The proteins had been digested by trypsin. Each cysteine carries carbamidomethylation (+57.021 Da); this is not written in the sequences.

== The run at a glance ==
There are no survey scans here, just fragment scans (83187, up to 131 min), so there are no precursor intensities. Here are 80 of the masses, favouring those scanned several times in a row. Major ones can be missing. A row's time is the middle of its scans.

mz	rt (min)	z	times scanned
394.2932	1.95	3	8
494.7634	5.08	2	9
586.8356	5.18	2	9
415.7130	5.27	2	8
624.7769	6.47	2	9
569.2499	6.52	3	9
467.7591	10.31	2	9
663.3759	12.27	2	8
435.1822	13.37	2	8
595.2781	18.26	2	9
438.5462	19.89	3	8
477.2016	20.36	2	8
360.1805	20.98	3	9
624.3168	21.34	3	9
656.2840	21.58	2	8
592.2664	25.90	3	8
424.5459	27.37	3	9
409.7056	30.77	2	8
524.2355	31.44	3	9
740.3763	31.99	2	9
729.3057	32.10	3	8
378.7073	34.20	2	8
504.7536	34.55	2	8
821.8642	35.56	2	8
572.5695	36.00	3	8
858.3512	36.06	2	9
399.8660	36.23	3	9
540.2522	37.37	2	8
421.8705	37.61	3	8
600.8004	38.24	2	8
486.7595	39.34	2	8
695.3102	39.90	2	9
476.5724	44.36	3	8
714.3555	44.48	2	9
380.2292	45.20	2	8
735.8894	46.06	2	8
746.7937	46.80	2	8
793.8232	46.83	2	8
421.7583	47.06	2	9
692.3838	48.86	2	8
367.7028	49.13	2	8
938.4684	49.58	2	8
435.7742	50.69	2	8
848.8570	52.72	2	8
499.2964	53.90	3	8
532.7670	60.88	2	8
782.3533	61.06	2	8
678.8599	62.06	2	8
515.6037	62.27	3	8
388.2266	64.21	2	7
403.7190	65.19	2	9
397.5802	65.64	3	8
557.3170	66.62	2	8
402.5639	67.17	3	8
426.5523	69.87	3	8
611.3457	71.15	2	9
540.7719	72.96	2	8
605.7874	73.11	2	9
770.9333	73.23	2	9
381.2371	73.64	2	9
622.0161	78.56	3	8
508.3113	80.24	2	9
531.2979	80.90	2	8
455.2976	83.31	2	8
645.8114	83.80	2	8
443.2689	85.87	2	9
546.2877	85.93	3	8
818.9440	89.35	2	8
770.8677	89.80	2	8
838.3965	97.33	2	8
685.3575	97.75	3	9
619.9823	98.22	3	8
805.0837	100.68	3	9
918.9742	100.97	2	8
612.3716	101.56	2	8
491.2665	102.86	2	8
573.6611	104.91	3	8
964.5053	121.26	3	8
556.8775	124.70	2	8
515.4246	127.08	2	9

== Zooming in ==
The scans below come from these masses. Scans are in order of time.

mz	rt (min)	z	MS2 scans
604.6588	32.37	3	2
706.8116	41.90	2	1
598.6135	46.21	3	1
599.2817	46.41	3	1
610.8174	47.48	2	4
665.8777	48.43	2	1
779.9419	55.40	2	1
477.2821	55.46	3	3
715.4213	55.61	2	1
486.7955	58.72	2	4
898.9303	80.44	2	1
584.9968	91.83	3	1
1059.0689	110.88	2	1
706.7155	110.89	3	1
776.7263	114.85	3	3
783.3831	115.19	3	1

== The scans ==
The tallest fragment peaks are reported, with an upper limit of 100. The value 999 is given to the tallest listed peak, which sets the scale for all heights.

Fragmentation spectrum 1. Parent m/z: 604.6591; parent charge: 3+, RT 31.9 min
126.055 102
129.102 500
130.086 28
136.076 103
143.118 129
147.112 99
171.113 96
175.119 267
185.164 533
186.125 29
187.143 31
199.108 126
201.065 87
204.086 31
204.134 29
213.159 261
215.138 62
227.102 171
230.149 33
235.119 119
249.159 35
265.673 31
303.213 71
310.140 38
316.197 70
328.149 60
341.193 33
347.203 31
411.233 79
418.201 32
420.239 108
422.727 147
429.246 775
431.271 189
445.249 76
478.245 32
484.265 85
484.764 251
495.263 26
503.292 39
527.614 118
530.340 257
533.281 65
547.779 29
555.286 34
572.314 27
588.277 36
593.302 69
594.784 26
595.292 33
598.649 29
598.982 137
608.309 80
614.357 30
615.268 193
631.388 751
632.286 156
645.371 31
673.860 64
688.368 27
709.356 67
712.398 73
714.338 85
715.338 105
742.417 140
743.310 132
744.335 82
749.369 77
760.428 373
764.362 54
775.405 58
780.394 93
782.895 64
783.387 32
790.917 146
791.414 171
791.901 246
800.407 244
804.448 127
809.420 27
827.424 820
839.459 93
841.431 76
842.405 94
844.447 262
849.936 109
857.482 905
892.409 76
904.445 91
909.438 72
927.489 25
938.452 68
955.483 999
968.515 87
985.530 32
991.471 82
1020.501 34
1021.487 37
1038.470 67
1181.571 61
Fragment assignments:
175.12,y(1)+ +R
303.21,y(2)+ +K
431.27,y(3)+ +Q
530.34,y(4)+ +V
265.67,y(4)++
631.39,y(5)+ +T
316.20,y(5)++
760.43,y(6)+ +E
857.48,y(7)+ +P
429.25,y(7)++
800.41,y(13)++
849.94,y(14)++ +V
213.16,b(2)+ +LV
712.40,b(6)+
827.42,b(7)+ +D
955.48,b(8)+ +Q
478.25,b(8)++
1181.57,b(10)+ +PE
614.36,y(5)-NH3+
742.42,y(6)-H2O+
420.24,y(7)-H2O++
968.52,y(8)-NH3+
484.27,y(8)-H2O++
484.76,y(8)-NH3++
791.90,y(13)-NH3++
841.43,y(14)-NH3++
809.42,b(7)-H2O+
938.45,b(8)-NH3+
185.16,a(2)+
927.49,a(8)+
598.65,p-H2O+++
598.98,p-NH3+++
199.11,PE-CO internal
227.10,PE internal
310.14,PET-H2O internal
328.15,PET internal
Interpretation: LVLRDDDQPETVQKR 99%

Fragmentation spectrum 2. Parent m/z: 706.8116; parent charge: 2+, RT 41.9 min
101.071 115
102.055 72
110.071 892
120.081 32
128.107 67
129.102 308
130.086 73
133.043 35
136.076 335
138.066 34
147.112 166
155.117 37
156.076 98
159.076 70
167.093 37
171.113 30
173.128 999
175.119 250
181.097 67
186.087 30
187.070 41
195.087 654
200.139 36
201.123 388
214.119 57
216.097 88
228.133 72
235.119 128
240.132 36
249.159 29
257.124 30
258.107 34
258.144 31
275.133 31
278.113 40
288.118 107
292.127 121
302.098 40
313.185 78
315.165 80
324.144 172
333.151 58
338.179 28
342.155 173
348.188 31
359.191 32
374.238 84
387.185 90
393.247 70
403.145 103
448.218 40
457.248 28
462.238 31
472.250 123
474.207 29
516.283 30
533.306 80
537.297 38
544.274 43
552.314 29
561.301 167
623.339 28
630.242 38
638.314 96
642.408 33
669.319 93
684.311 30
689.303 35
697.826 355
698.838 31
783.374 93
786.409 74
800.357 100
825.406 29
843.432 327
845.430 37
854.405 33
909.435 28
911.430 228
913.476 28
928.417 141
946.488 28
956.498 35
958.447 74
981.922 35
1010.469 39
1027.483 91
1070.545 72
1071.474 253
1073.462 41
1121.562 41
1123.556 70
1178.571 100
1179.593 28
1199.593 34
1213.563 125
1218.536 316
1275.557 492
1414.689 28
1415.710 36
Fragment assignments:
175.12,y(1)+ +R
338.18,y(2)+ +Y
552.31,y(4)+ +TI
623.34,y(5)+ +A
783.37,y(6)+ +C
854.41,y(7)+ +A
911.43,y(8)+ +G
1071.47,y(9)+ +C
1218.54,y(10)+ +F
1275.56,y(11)+ +G
195.09,b(2)+ +HG
342.16,b(3)+ +F
630.24,b(6)+ +CGA
324.14,b(3)-H2O+
167.09,a(2)+
110.07,immonium H
120.08,immonium F
133.04,immonium C(cam)
136.08,immonium Y
Interpretation: HGFCGACATIYR 99%

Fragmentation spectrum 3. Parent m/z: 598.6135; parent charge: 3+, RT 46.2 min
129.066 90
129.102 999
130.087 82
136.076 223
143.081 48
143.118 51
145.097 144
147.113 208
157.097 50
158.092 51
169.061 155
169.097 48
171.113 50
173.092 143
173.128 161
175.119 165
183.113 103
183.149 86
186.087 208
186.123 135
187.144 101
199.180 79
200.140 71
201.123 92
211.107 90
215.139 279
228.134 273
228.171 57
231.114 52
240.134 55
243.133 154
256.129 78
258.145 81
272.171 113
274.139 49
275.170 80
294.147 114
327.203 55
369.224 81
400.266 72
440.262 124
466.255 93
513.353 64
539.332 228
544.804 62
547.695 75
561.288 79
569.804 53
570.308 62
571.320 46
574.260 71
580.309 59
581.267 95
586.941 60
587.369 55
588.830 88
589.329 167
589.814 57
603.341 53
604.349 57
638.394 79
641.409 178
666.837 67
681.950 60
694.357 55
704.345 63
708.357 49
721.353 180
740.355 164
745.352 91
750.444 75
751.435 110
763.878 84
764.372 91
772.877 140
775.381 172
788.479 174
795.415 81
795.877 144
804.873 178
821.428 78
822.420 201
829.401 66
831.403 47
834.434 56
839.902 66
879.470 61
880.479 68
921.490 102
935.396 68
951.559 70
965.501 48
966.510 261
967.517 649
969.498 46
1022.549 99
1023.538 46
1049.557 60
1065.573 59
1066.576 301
Fragment assignments:
175.12,y(1)+ +R
272.17,y(2)+ +P
400.27,y(3)+ +K
513.35,y(4)+ +L
641.41,y(6)+ +GA
788.48,y(7)+ +F
544.80,y(9)++ +HY
666.84,y(11)++ +ED
740.36,y(12)++ +M[Oxidation]
804.87,y(13)++ +E
186.09,b(2)+ +GQ
708.36,y(12)-CH4SO++
772.88,y(13)-CH4SO++
795.88,y(13)-H2O++
169.06,b(2)-NH3+
158.09,a(2)+
136.08,immonium Y
Interpretation: GQEM[Oxidation]EDHYFGALKPR 99%

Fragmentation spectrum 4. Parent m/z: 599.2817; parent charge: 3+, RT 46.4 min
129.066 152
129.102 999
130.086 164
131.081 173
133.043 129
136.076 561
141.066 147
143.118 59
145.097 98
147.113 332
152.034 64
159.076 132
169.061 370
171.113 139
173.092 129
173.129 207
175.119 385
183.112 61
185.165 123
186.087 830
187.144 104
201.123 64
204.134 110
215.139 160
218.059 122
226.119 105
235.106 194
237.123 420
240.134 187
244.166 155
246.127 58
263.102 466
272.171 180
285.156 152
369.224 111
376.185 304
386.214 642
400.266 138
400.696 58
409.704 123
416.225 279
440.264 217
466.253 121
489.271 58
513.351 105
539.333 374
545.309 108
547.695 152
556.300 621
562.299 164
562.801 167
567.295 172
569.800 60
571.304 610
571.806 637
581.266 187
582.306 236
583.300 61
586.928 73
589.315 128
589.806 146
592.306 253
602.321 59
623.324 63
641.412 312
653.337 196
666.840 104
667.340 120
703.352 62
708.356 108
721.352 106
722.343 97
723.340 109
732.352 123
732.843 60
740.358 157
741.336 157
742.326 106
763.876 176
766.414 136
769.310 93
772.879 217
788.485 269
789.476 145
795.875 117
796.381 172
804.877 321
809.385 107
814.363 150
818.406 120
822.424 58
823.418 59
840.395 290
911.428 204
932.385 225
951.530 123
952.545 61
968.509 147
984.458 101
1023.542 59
Fragment assignments:
175.12,y(1)+ +R
272.17,y(2)+ +P
400.27,y(3)+ +K
513.35,y(4)+ +L
641.41,y(6)+ +GA
788.49,y(7)+ +F
951.53,y(8)+ +Y
602.32,y(10)++ +DH
666.84,y(11)++ +E
740.36,y(12)++ +M[Oxidation]
804.88,y(13)++ +E
186.09,b(2)+ +GQ
708.36,y(12)-CH4SO++
772.88,y(13)-CH4SO++
795.88,y(13)-H2O++
169.06,b(2)-NH3+
136.08,immonium Y
667.34,y(11)++ M+1
796.38,y(13)-H2O++ M+1
Interpretation: GQEM[Oxidation]EDHYFGALKPR at M+2 99%

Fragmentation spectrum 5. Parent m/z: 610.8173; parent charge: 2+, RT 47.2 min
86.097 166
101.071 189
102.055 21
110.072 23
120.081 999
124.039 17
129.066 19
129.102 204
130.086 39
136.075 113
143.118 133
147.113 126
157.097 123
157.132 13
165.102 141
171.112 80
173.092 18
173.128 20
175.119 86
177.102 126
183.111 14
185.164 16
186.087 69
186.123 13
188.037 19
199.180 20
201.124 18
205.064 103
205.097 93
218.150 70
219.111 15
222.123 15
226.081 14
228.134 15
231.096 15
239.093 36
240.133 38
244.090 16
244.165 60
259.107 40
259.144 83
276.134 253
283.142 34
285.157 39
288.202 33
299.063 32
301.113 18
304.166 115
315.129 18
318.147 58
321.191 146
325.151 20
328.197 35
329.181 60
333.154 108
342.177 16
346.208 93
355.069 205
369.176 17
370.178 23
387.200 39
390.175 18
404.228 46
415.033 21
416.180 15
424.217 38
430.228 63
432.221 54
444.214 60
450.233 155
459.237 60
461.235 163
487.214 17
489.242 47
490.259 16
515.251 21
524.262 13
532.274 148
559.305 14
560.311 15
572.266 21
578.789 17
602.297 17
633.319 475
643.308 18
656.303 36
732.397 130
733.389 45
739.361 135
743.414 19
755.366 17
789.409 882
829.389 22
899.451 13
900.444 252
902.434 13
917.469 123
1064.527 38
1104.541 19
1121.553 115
Fragment assignments:
147.11,y(1)+ +K
218.15,y(2)+ +A
346.21,y(3)+ +Q
461.24,y(4)+ +D
532.27,y(5)+ +A
633.32,y(6)+ +T
789.41,y(8)+ +GV
917.47,y(9)+ +Q
459.24,y(9)++
1064.53,y(10)+ +F
1121.55,y(11)+ +G
157.10,b(2)+ +VG
304.17,b(3)+ +F
432.22,b(4)+ +Q
489.24,b(5)+ +G
130.09,y(1)-NH3+
201.12,y(2)-NH3+
328.20,y(3)-H2O+
329.18,y(3)-NH3+
515.25,y(5)-NH3+
899.45,y(9)-H2O+
900.44,y(9)-NH3+
450.23,y(9)-H2O++
524.26,y(10)-NH3++
1104.54,y(11)-NH3+
129.10,a(2)+
404.23,a(4)+
602.30,p-NH3++
173.09,TA internal
177.10,GF-CO internal
186.09,QG internal
205.10,GF internal
244.09,DQ internal
276.13,FQ internal
285.16,QGV internal
315.13,ADQ internal
333.15,GFQ internal
390.18,GFQG internal
416.18,TADQ internal
101.07,immonium Q
120.08,immonium F
Interpretation: VGFQGVTADQAK 99%

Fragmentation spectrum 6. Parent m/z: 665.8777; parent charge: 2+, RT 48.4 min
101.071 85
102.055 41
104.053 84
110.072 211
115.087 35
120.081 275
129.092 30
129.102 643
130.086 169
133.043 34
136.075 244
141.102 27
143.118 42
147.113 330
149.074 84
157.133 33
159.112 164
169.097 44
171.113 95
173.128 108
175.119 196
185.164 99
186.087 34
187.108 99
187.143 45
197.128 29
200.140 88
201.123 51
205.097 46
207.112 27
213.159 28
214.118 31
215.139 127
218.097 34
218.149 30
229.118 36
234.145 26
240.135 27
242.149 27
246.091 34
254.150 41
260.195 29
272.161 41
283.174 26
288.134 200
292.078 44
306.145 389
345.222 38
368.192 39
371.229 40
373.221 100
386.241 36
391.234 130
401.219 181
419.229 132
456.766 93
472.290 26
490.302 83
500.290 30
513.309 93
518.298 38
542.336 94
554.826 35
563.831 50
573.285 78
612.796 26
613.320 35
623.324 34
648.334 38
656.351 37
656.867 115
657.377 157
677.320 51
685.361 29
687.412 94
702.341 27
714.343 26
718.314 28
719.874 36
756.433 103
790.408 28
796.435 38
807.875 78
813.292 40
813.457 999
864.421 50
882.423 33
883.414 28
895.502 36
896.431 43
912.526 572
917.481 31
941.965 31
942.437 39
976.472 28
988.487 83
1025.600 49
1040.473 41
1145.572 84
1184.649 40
Fragment assignments:
147.11,y(1)+ +K
218.15,y(2)+ +A
386.24,y(4)+ +PA
542.34,y(5)+ +R
657.38,y(6)+ +D
756.43,y(7)+ +V
813.46,y(8)+ +G
912.53,y(9)+ +V
456.77,y(9)++
1025.60,y(10)+ +L
513.31,y(10)++
563.83,y(11)++ +T
205.10,b(2)+ +FG
306.15,b(3)+ +T
419.23,b(4)+ +L
518.30,b(5)+ +V
1184.65,b(12)+
129.10,y(1)-H2O+
130.09,y(1)-NH3+
200.14,y(2)-H2O+
201.12,y(2)-NH3+
272.16,y(3)-NH3+
796.44,y(8)-NH3+
895.50,y(9)-NH3+
554.83,y(11)-H2O++
288.13,b(3)-H2O+
401.22,b(4)-H2O+
500.29,b(5)-H2O+
391.23,a(4)+
490.30,a(5)+
656.87,p-H2O++
141.10,PA-CO internal
169.10,PA internal
185.16,LV-CO internal
187.14,TL-CO internal
197.13,TL-H2O internal
213.16,LV internal
215.14,TL internal
240.14,PAA internal
371.23,GTLV internal
120.08,immonium F
Interpretation: FGTLVGVDRPAAK 99%

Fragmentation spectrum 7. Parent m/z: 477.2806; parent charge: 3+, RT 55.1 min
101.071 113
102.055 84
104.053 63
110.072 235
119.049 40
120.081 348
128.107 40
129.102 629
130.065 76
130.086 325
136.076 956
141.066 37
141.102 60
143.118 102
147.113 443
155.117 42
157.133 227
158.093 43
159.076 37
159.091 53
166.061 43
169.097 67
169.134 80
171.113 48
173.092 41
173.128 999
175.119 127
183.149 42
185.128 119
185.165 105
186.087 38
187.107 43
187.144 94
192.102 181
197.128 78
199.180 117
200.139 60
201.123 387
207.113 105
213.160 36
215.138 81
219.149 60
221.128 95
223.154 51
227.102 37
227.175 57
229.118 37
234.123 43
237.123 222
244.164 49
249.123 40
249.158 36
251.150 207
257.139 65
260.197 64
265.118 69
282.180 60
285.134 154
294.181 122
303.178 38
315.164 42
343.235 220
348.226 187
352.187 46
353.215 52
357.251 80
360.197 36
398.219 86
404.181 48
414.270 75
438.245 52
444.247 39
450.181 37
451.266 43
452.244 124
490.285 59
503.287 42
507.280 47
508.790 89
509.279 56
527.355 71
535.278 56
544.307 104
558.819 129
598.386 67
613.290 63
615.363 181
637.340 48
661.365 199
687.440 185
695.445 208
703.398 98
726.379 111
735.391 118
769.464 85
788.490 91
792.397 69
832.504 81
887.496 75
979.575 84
Fragment assignments:
147.11,y(1)+ +K
343.24,y(3)+ +PV
414.27,y(4)+ +A
527.36,y(5)+ +I
598.39,y(6)+ +A
695.45,y(7)+ +P
348.23,y(7)++
832.50,y(8)+ +H
979.58,y(9)+ +F
490.29,y(9)++
558.82,y(10)++ +H
615.36,y(11)++ +L
201.12,b(2)+ +TV
451.27,b(4)+ +LH
735.39,b(6)+ +FH
452.24,b(8)++ +PA
508.79,b(9)++ +I
544.31,b(10)++ +A
129.10,y(1)-H2O+
130.09,y(1)-NH3+
173.13,a(2)+
282.18,PAI internal
353.22,PAIA internal
398.22,LHF internal
535.28,LHFH internal
110.07,immonium H
120.08,immonium F
Interpretation: TVLHFHPAIAPVK 50%; or TVLHFHPALAPVK 50%
The sequence fits with Ile and with Leu.

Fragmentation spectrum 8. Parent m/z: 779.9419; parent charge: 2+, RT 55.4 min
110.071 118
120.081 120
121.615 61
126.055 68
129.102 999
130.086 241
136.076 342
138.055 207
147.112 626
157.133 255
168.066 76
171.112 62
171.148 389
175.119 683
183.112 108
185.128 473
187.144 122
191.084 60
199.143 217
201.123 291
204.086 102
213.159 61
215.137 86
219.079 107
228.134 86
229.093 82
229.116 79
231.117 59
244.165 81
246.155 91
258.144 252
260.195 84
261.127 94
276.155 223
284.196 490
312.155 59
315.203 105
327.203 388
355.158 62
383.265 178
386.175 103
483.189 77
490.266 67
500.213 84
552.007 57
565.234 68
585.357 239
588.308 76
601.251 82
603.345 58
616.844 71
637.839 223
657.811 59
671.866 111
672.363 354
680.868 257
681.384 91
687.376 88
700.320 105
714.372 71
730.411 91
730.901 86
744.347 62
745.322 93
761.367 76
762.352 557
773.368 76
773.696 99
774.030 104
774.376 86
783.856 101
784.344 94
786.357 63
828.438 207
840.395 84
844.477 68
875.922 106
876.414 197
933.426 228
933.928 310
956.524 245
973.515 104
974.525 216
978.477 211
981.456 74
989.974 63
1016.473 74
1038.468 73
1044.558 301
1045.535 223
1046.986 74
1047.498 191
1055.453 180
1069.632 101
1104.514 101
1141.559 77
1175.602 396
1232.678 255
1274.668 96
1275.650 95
Fragment assignments:
147.11,y(1)+ +K
276.16,y(2)+ +E
585.36,y(5)+ +PLV
828.44,y(7)+ +DQ
956.52,y(8)+ +K
1069.63,y(9)+ +L
1232.68,y(10)+ +Y
616.84,y(10)++
680.87,y(11)++ +Q
730.41,y(12)++ +V
199.14,b(2)+ +VV
327.20,b(3)+ +Q
490.27,b(4)+ +Y
603.35,b(5)+ +L
974.53,b(8)+ +KDQ
129.10,y(1)-H2O+
130.09,y(1)-NH3+
258.14,y(2)-H2O+
671.87,y(11)-H2O++
672.36,y(11)-NH3++
171.15,a(2)+
136.08,immonium Y
Interpretation: VVQYLKDQPLVEK 90%

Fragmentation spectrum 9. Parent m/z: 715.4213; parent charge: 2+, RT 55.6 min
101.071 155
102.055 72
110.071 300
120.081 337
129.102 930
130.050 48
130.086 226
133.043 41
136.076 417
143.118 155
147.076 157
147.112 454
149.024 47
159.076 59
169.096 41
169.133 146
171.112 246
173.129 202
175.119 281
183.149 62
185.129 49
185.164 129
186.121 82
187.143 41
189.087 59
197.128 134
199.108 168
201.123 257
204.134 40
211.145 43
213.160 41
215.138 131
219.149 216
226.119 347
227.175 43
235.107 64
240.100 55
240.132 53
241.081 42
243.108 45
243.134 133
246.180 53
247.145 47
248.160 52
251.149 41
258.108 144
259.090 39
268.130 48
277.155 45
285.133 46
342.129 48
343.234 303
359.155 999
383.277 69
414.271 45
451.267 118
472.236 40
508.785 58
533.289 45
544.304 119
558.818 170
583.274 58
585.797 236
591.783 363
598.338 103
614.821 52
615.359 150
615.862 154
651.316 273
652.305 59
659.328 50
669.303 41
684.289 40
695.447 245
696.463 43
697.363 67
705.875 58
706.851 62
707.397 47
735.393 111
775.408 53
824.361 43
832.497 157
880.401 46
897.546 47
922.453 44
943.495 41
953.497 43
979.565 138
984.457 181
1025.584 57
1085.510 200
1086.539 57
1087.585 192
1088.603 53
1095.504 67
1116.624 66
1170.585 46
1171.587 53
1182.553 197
Fragment assignments:
147.11,y(1)+ +K
246.18,y(2)+ +V
343.23,y(3)+ +P
414.27,y(4)+ +A
695.45,y(7)+ +PAI
832.50,y(8)+ +H
979.57,y(9)+ +F
1116.62,y(10)+ +H
558.82,y(10)++
615.36,y(11)++ +L
201.12,b(2)+ +TV
451.27,b(4)+ +LH
598.34,b(5)+ +F
735.39,b(6)+ +H
508.79,b(9)++ +PAI
1087.59,b(10)+ +A
544.30,b(10)++
129.10,y(1)-H2O+
130.09,y(1)-NH3+
173.13,a(2)+
707.40,a(6)+
110.07,immonium H
120.08,immonium F
615.86,y(11)++ M+1
Interpretation: TVLHFHPAIAPVK 50%; or TVLHFHPALAPVK 50%
The sequence fits with Ile and with Leu.
Apparently also in the isolation window: VFPTSSNYASVEK/2 at m/z 714.85, with b(2)+ 247.15, y(5)+ 533.29, y(9)+ 984.46, y(10)+ 1085.51, y(11)+ 1182.55

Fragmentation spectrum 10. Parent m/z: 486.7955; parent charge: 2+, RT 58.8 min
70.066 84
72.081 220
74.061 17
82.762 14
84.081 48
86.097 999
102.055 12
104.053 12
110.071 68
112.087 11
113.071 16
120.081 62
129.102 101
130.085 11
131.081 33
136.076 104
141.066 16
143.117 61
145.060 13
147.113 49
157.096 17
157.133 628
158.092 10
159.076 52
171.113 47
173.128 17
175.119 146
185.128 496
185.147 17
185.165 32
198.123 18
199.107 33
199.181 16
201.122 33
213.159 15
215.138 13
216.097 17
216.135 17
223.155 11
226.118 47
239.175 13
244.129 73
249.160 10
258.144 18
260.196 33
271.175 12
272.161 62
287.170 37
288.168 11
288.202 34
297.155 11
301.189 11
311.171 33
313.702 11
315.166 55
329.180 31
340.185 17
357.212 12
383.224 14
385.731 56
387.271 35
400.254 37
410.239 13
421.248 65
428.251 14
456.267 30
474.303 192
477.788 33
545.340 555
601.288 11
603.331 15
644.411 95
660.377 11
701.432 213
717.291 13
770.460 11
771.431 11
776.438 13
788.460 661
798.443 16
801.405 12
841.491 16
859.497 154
Fragment assignments:
175.12,y(1)+ +R
288.20,y(2)+ +L
387.27,y(3)+ +V
474.30,y(4)+ +S
545.34,y(5)+ +A
644.41,y(6)+ +V
701.43,y(7)+ +G
788.46,y(8)+ +S
859.50,y(9)+ +A
185.13,b(2)+ +LA
272.16,b(3)+ +S
329.18,b(4)+ +G
428.25,b(5)+ +V
158.09,y(1)-NH3+
271.18,y(2)-NH3+
313.70,y(6)-H2O++
771.43,y(8)-NH3+
385.73,y(8)-H2O++
841.49,y(9)-H2O+
421.25,y(9)-H2O++
311.17,b(4)-H2O+
410.24,b(5)-H2O+
157.13,a(2)+
301.19,a(4)+
400.25,a(5)+
477.79,p-H2O++
129.10,GV-CO internal
131.08,AS-CO internal
141.07,AS-H2O internal
143.12,VA-CO internal
145.06,SG internal
157.10,GV internal
159.08,AS internal
171.11,VA internal
185.17,VL-CO internal
213.16,VL internal
216.10,ASG internal
226.12,SGV-H2O internal
244.13,SGV internal
258.14,VAS internal
315.17,ASGV internal
357.21,VASV internal
72.08,immonium V
86.10,immonium L/I
112.09,immonium R-NH3
Interpretation: LASGVASVLR 99%

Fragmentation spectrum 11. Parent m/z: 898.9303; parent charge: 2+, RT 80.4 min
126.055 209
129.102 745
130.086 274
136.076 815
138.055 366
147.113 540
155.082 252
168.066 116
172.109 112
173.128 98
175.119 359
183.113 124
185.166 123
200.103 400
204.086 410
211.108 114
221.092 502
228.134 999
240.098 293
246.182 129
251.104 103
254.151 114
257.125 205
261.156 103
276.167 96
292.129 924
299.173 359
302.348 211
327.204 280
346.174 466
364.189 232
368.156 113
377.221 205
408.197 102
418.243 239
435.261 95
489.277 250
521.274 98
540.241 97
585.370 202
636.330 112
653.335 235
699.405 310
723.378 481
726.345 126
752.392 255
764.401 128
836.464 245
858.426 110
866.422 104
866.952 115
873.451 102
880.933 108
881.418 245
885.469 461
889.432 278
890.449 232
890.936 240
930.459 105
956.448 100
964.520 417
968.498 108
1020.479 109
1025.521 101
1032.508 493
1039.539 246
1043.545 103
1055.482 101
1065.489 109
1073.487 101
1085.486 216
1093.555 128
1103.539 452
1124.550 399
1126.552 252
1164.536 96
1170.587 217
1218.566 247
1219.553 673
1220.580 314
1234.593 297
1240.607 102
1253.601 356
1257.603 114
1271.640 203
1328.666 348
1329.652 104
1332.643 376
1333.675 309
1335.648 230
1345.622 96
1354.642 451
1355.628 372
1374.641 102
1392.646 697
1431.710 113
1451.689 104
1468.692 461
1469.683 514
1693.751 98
Fragment assignments:
147.11,y(1)+ +K
246.18,y(2)+ +V
585.37,y(5)+ +PEL
699.41,y(7)+ +GG
885.47,y(9)+ +GE
1032.51,y(10)+ +M[Oxidation]
1103.54,y(11)+ +A
1234.59,y(12)+ +M
1335.65,y(13)+ +T
1392.65,y(14)+ +G
221.09,b(2)+ +YG
292.13,b(3)+ +A
129.10,y(1)-H2O+
130.09,y(1)-NH3+
1039.54,y(11)-CH4SO+
1170.59,y(12)-CH4SO+
1271.64,y(13)-CH4SO+
1374.64,y(14)-H2O+
299.17,GALG internal
136.08,immonium Y
Interpretation: YGALGTMAM[Oxidation]GEGGPELVK 99%

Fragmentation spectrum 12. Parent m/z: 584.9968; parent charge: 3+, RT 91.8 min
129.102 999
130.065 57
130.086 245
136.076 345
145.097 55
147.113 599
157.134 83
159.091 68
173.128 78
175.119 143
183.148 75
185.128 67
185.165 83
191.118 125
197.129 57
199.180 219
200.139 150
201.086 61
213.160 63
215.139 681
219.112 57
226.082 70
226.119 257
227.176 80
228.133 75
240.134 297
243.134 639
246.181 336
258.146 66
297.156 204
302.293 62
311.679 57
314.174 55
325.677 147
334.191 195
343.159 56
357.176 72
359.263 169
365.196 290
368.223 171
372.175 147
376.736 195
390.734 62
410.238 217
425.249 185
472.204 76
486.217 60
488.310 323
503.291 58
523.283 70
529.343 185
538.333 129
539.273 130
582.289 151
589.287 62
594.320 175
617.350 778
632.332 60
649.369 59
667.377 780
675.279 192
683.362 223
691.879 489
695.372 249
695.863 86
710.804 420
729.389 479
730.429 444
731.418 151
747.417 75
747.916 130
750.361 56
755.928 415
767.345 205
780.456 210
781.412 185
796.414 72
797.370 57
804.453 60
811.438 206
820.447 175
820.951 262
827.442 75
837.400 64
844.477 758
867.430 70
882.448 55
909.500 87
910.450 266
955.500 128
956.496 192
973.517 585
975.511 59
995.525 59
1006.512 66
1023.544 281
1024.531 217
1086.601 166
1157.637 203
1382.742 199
Fragment assignments:
147.11,y(1)+ +K
246.18,y(2)+ +V
359.26,y(3)+ +I
488.31,y(4)+ +E
617.35,y(5)+ +E
730.43,y(6)+ +L
844.48,y(7)+ +N
973.52,y(8)+ +E
1086.60,y(9)+ +L
1157.64,y(10)+ +A
1382.74,y(12)+ +PQ
691.88,y(12)++
755.93,y(13)++ +K
820.45,y(14)++ +E
243.13,b(2)+ +IE
667.38,b(6)+
334.19,b(6)++
780.46,b(7)+ +L
390.73,b(7)++
909.50,b(8)+ +E
1023.54,b(9)+ +N
129.10,y(1)-H2O+
130.09,y(1)-NH3+
827.44,y(7)-NH3+
955.50,y(8)-H2O+
956.50,y(8)-NH3+
683.36,y(12)-NH3++
747.42,y(13)-NH3++
811.44,y(14)-H2O++
649.37,b(6)-H2O+
325.68,b(6)-NH3++
1006.51,b(9)-NH3+
215.14,a(2)+
157.13,AL-CO internal
185.13,AL internal
185.17,IV-CO internal
200.14,NL-CO internal
213.16,IV internal
226.12,PQ internal
228.13,NL internal
240.13,EK-H2O internal
258.15,EK internal
297.16,PQA internal
357.18,LEN internal
372.18,LEE internal
410.24,PQAL internal
425.25,KPQA internal
486.22,ENLE internal
747.92,y(13)-NH3++ M+1
820.95,y(14)++ M+1
Interpretation: IEKPQALENLEEIVK 99%

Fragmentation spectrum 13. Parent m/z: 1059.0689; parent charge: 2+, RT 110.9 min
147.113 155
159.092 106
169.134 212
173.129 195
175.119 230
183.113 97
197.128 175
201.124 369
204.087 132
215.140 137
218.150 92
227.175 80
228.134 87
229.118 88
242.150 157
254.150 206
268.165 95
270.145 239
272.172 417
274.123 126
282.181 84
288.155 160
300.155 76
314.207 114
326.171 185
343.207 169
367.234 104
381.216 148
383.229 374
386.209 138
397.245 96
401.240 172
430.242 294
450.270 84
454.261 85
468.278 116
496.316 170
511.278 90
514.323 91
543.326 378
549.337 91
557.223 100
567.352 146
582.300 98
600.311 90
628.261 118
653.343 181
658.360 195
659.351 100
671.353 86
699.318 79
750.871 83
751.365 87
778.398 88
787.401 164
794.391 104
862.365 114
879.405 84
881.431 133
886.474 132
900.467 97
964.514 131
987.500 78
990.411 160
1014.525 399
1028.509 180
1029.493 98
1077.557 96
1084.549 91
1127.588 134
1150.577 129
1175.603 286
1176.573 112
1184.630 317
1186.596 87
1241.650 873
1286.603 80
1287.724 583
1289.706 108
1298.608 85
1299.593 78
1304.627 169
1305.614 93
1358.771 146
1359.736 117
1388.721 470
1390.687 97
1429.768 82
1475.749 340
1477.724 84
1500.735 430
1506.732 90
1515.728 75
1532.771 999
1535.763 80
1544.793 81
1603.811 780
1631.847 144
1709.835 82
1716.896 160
Fragment assignments:
175.12,y(1)+ +R
272.17,y(2)+ +P
343.21,y(3)+ +A
430.24,y(4)+ +S
543.33,y(5)+ +I
787.40,y(7)+ +ED
1014.53,y(9)+ +NL
1184.63,y(11)+ +GI
1241.65,y(12)+ +G
1388.72,y(13)+ +F
1475.75,y(14)+ +S
1532.77,y(15)+ +G
1603.81,y(16)+ +A
1716.90,y(17)+ +L
201.12,b(2)+ +TV
288.16,b(3)+ +S
401.24,b(4)+ +L
514.32,b(5)+ +L
183.11,b(2)-H2O+
270.15,b(3)-H2O+
383.23,b(4)-H2O+
496.32,b(5)-H2O+
567.35,b(6)-H2O+
173.13,a(2)+
227.18,LL internal
228.13,IN internal
229.12,DI internal
242.15,LAG internal
314.21,SLL internal
Interpretation: TVSLLAGSFGGINLEDISAPR 99%

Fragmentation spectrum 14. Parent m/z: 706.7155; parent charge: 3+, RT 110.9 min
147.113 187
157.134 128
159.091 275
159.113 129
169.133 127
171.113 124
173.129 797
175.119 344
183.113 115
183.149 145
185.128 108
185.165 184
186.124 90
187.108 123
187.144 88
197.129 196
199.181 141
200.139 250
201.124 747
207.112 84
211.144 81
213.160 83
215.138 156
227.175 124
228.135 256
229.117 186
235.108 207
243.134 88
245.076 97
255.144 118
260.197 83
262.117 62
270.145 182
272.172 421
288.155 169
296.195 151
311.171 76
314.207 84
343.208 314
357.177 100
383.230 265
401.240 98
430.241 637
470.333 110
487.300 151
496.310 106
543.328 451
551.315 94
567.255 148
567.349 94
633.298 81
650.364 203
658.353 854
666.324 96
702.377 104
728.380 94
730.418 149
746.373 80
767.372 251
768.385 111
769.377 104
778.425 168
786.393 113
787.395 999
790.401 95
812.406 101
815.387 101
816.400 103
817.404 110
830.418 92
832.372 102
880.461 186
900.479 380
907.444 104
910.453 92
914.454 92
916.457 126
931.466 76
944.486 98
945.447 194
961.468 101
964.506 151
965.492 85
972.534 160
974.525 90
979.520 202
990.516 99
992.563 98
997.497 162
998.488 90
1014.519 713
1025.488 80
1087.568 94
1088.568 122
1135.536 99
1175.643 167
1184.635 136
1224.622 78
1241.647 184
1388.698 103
Fragment assignments:
175.12,y(1)+ +R
272.17,y(2)+ +P
343.21,y(3)+ +A
430.24,y(4)+ +S
543.33,y(5)+ +I
658.35,y(6)+ +D
787.40,y(7)+ +E
900.48,y(8)+ +L
1014.52,y(9)+ +N
1184.64,y(11)+ +GI
1241.65,y(12)+ +G
201.12,b(2)+ +TV
288.16,b(3)+ +S
401.24,b(4)+ +L
990.52,b(11)+
255.14,y(2)-NH3+
207.11,y(4)-NH3++
769.38,y(7)-H2O+
997.50,y(9)-NH3+
1224.62,y(12)-NH3+
183.11,b(2)-H2O+
270.15,b(3)-H2O+
383.23,b(4)-H2O+
496.31,b(5)-H2O+
567.35,b(6)-H2O+
173.13,a(2)+
157.13,LA-CO internal
159.11,VS-CO internal
171.11,GI internal
185.13,LA internal
187.11,VS internal
199.18,LL-CO internal
200.14,IN-CO internal
215.14,LE-CO internal
227.18,LL internal
228.14,IN internal
229.12,DI internal
235.11,SF internal
243.13,LE internal
245.08,ED internal
262.12,FGG internal
296.20,SLL-H2O internal
314.21,SLL internal
357.18,NLE internal
Interpretation: TVSLLAGSFGGINLEDISAPR at M+1 99%

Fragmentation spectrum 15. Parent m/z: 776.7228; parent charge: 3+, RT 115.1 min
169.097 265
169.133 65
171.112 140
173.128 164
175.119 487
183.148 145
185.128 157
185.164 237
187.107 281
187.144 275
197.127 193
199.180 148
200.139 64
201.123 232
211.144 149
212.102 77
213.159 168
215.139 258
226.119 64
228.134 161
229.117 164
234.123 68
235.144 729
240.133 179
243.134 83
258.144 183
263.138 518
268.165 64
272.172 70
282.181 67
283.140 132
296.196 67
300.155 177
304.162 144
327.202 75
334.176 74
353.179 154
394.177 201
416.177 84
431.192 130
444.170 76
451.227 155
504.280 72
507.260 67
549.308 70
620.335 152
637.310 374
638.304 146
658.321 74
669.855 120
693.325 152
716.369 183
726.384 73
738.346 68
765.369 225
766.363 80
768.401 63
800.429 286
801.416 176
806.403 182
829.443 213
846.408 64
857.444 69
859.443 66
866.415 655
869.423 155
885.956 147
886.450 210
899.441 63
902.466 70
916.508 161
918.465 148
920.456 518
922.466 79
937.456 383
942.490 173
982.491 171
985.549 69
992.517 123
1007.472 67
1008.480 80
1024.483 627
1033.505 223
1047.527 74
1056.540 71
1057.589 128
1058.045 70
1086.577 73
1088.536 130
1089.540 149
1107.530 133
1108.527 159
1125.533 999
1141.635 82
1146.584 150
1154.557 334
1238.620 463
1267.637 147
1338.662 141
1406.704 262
Fragment assignments:
175.12,y(1)+ +R
304.16,y(2)+ +E
451.23,y(3)+ +F
226.12,y(3)++
637.31,y(4)+ +W
765.37,y(5)+ +Q
866.42,y(6)+ +T
937.46,y(7)+ +A
1024.48,y(8)+ +S
1125.53,y(9)+ +T
1238.62,y(10)+ +I
1406.70,y(12)+ +PA
263.14,b(2)+ +YV
394.18,b(3)+ +M
507.26,b(4)+ +I
693.33,b(6)+ +DA
806.40,b(7)+ +L
920.46,b(8)+ +N
1088.54,b(10)+ +PA
1007.47,y(8)-NH3+
1107.53,y(9)-H2O+
235.14,a(2)+
169.10,PA internal
185.13,AL internal
187.14,IT-CO internal
197.13,IT-H2O internal
200.14,LN-CO internal
201.12,ID-CO internal
212.10,NP internal
215.14,IT internal
228.13,LN internal
229.12,ID internal
282.18,PAI internal
283.14,NPA internal
300.16,IDA internal
431.19,MIDA internal
1008.48,y(8)-NH3+ M+1
1089.54,b(10)+ M+1
1108.53,y(9)-H2O+ M+1
Interpretation: YVMIDALNPAITSATQWFER at M+2 98%

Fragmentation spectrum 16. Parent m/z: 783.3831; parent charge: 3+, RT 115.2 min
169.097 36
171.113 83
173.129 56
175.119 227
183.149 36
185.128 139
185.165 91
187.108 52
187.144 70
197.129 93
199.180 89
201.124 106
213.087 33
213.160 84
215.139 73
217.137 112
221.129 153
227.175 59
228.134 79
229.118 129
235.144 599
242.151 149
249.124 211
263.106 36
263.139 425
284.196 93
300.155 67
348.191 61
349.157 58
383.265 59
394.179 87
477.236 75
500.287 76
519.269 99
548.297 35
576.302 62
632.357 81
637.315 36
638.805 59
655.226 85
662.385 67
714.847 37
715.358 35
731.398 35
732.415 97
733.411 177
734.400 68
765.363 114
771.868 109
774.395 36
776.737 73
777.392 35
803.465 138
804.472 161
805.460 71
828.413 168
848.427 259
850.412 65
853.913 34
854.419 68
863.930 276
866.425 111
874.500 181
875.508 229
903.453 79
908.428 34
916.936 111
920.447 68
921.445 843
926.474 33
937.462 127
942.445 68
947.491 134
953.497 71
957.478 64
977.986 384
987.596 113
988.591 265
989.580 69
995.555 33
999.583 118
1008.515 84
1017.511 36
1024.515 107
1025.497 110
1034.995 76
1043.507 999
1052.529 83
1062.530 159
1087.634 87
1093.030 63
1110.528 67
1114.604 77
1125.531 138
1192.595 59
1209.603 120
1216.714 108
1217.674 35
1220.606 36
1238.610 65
Fragment assignments: no assignments
Interpretation: no confident match

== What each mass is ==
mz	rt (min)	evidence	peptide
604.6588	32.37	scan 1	LVLRDDDQPETVQKR
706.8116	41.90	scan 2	HGFCGACATIYR
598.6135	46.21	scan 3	GQEM[Oxidation]EDHYFGALKPR
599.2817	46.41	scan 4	GQEM[Oxidation]EDHYFGALKPR at M+2
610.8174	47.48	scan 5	VGFQGVTADQAK
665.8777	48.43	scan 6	FGTLVGVDRPAAK
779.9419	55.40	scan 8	VVQYLKDQPLVEK
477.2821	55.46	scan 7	TVLHFHPAIAPVK (I or L uncertain)
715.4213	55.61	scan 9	TVLHFHPAIAPVK (I or L uncertain)
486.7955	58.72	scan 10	LASGVASVLR
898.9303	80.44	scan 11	YGALGTMAM[Oxidation]GEGGPELVK
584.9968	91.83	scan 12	IEKPQALENLEEIVK
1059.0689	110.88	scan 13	TVSLLAGSFGGINLEDISAPR
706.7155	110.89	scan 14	TVSLLAGSFGGINLEDISAPR at M+1
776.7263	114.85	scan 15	YVMIDALNPAITSATQWFER at M+2
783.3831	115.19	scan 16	unknown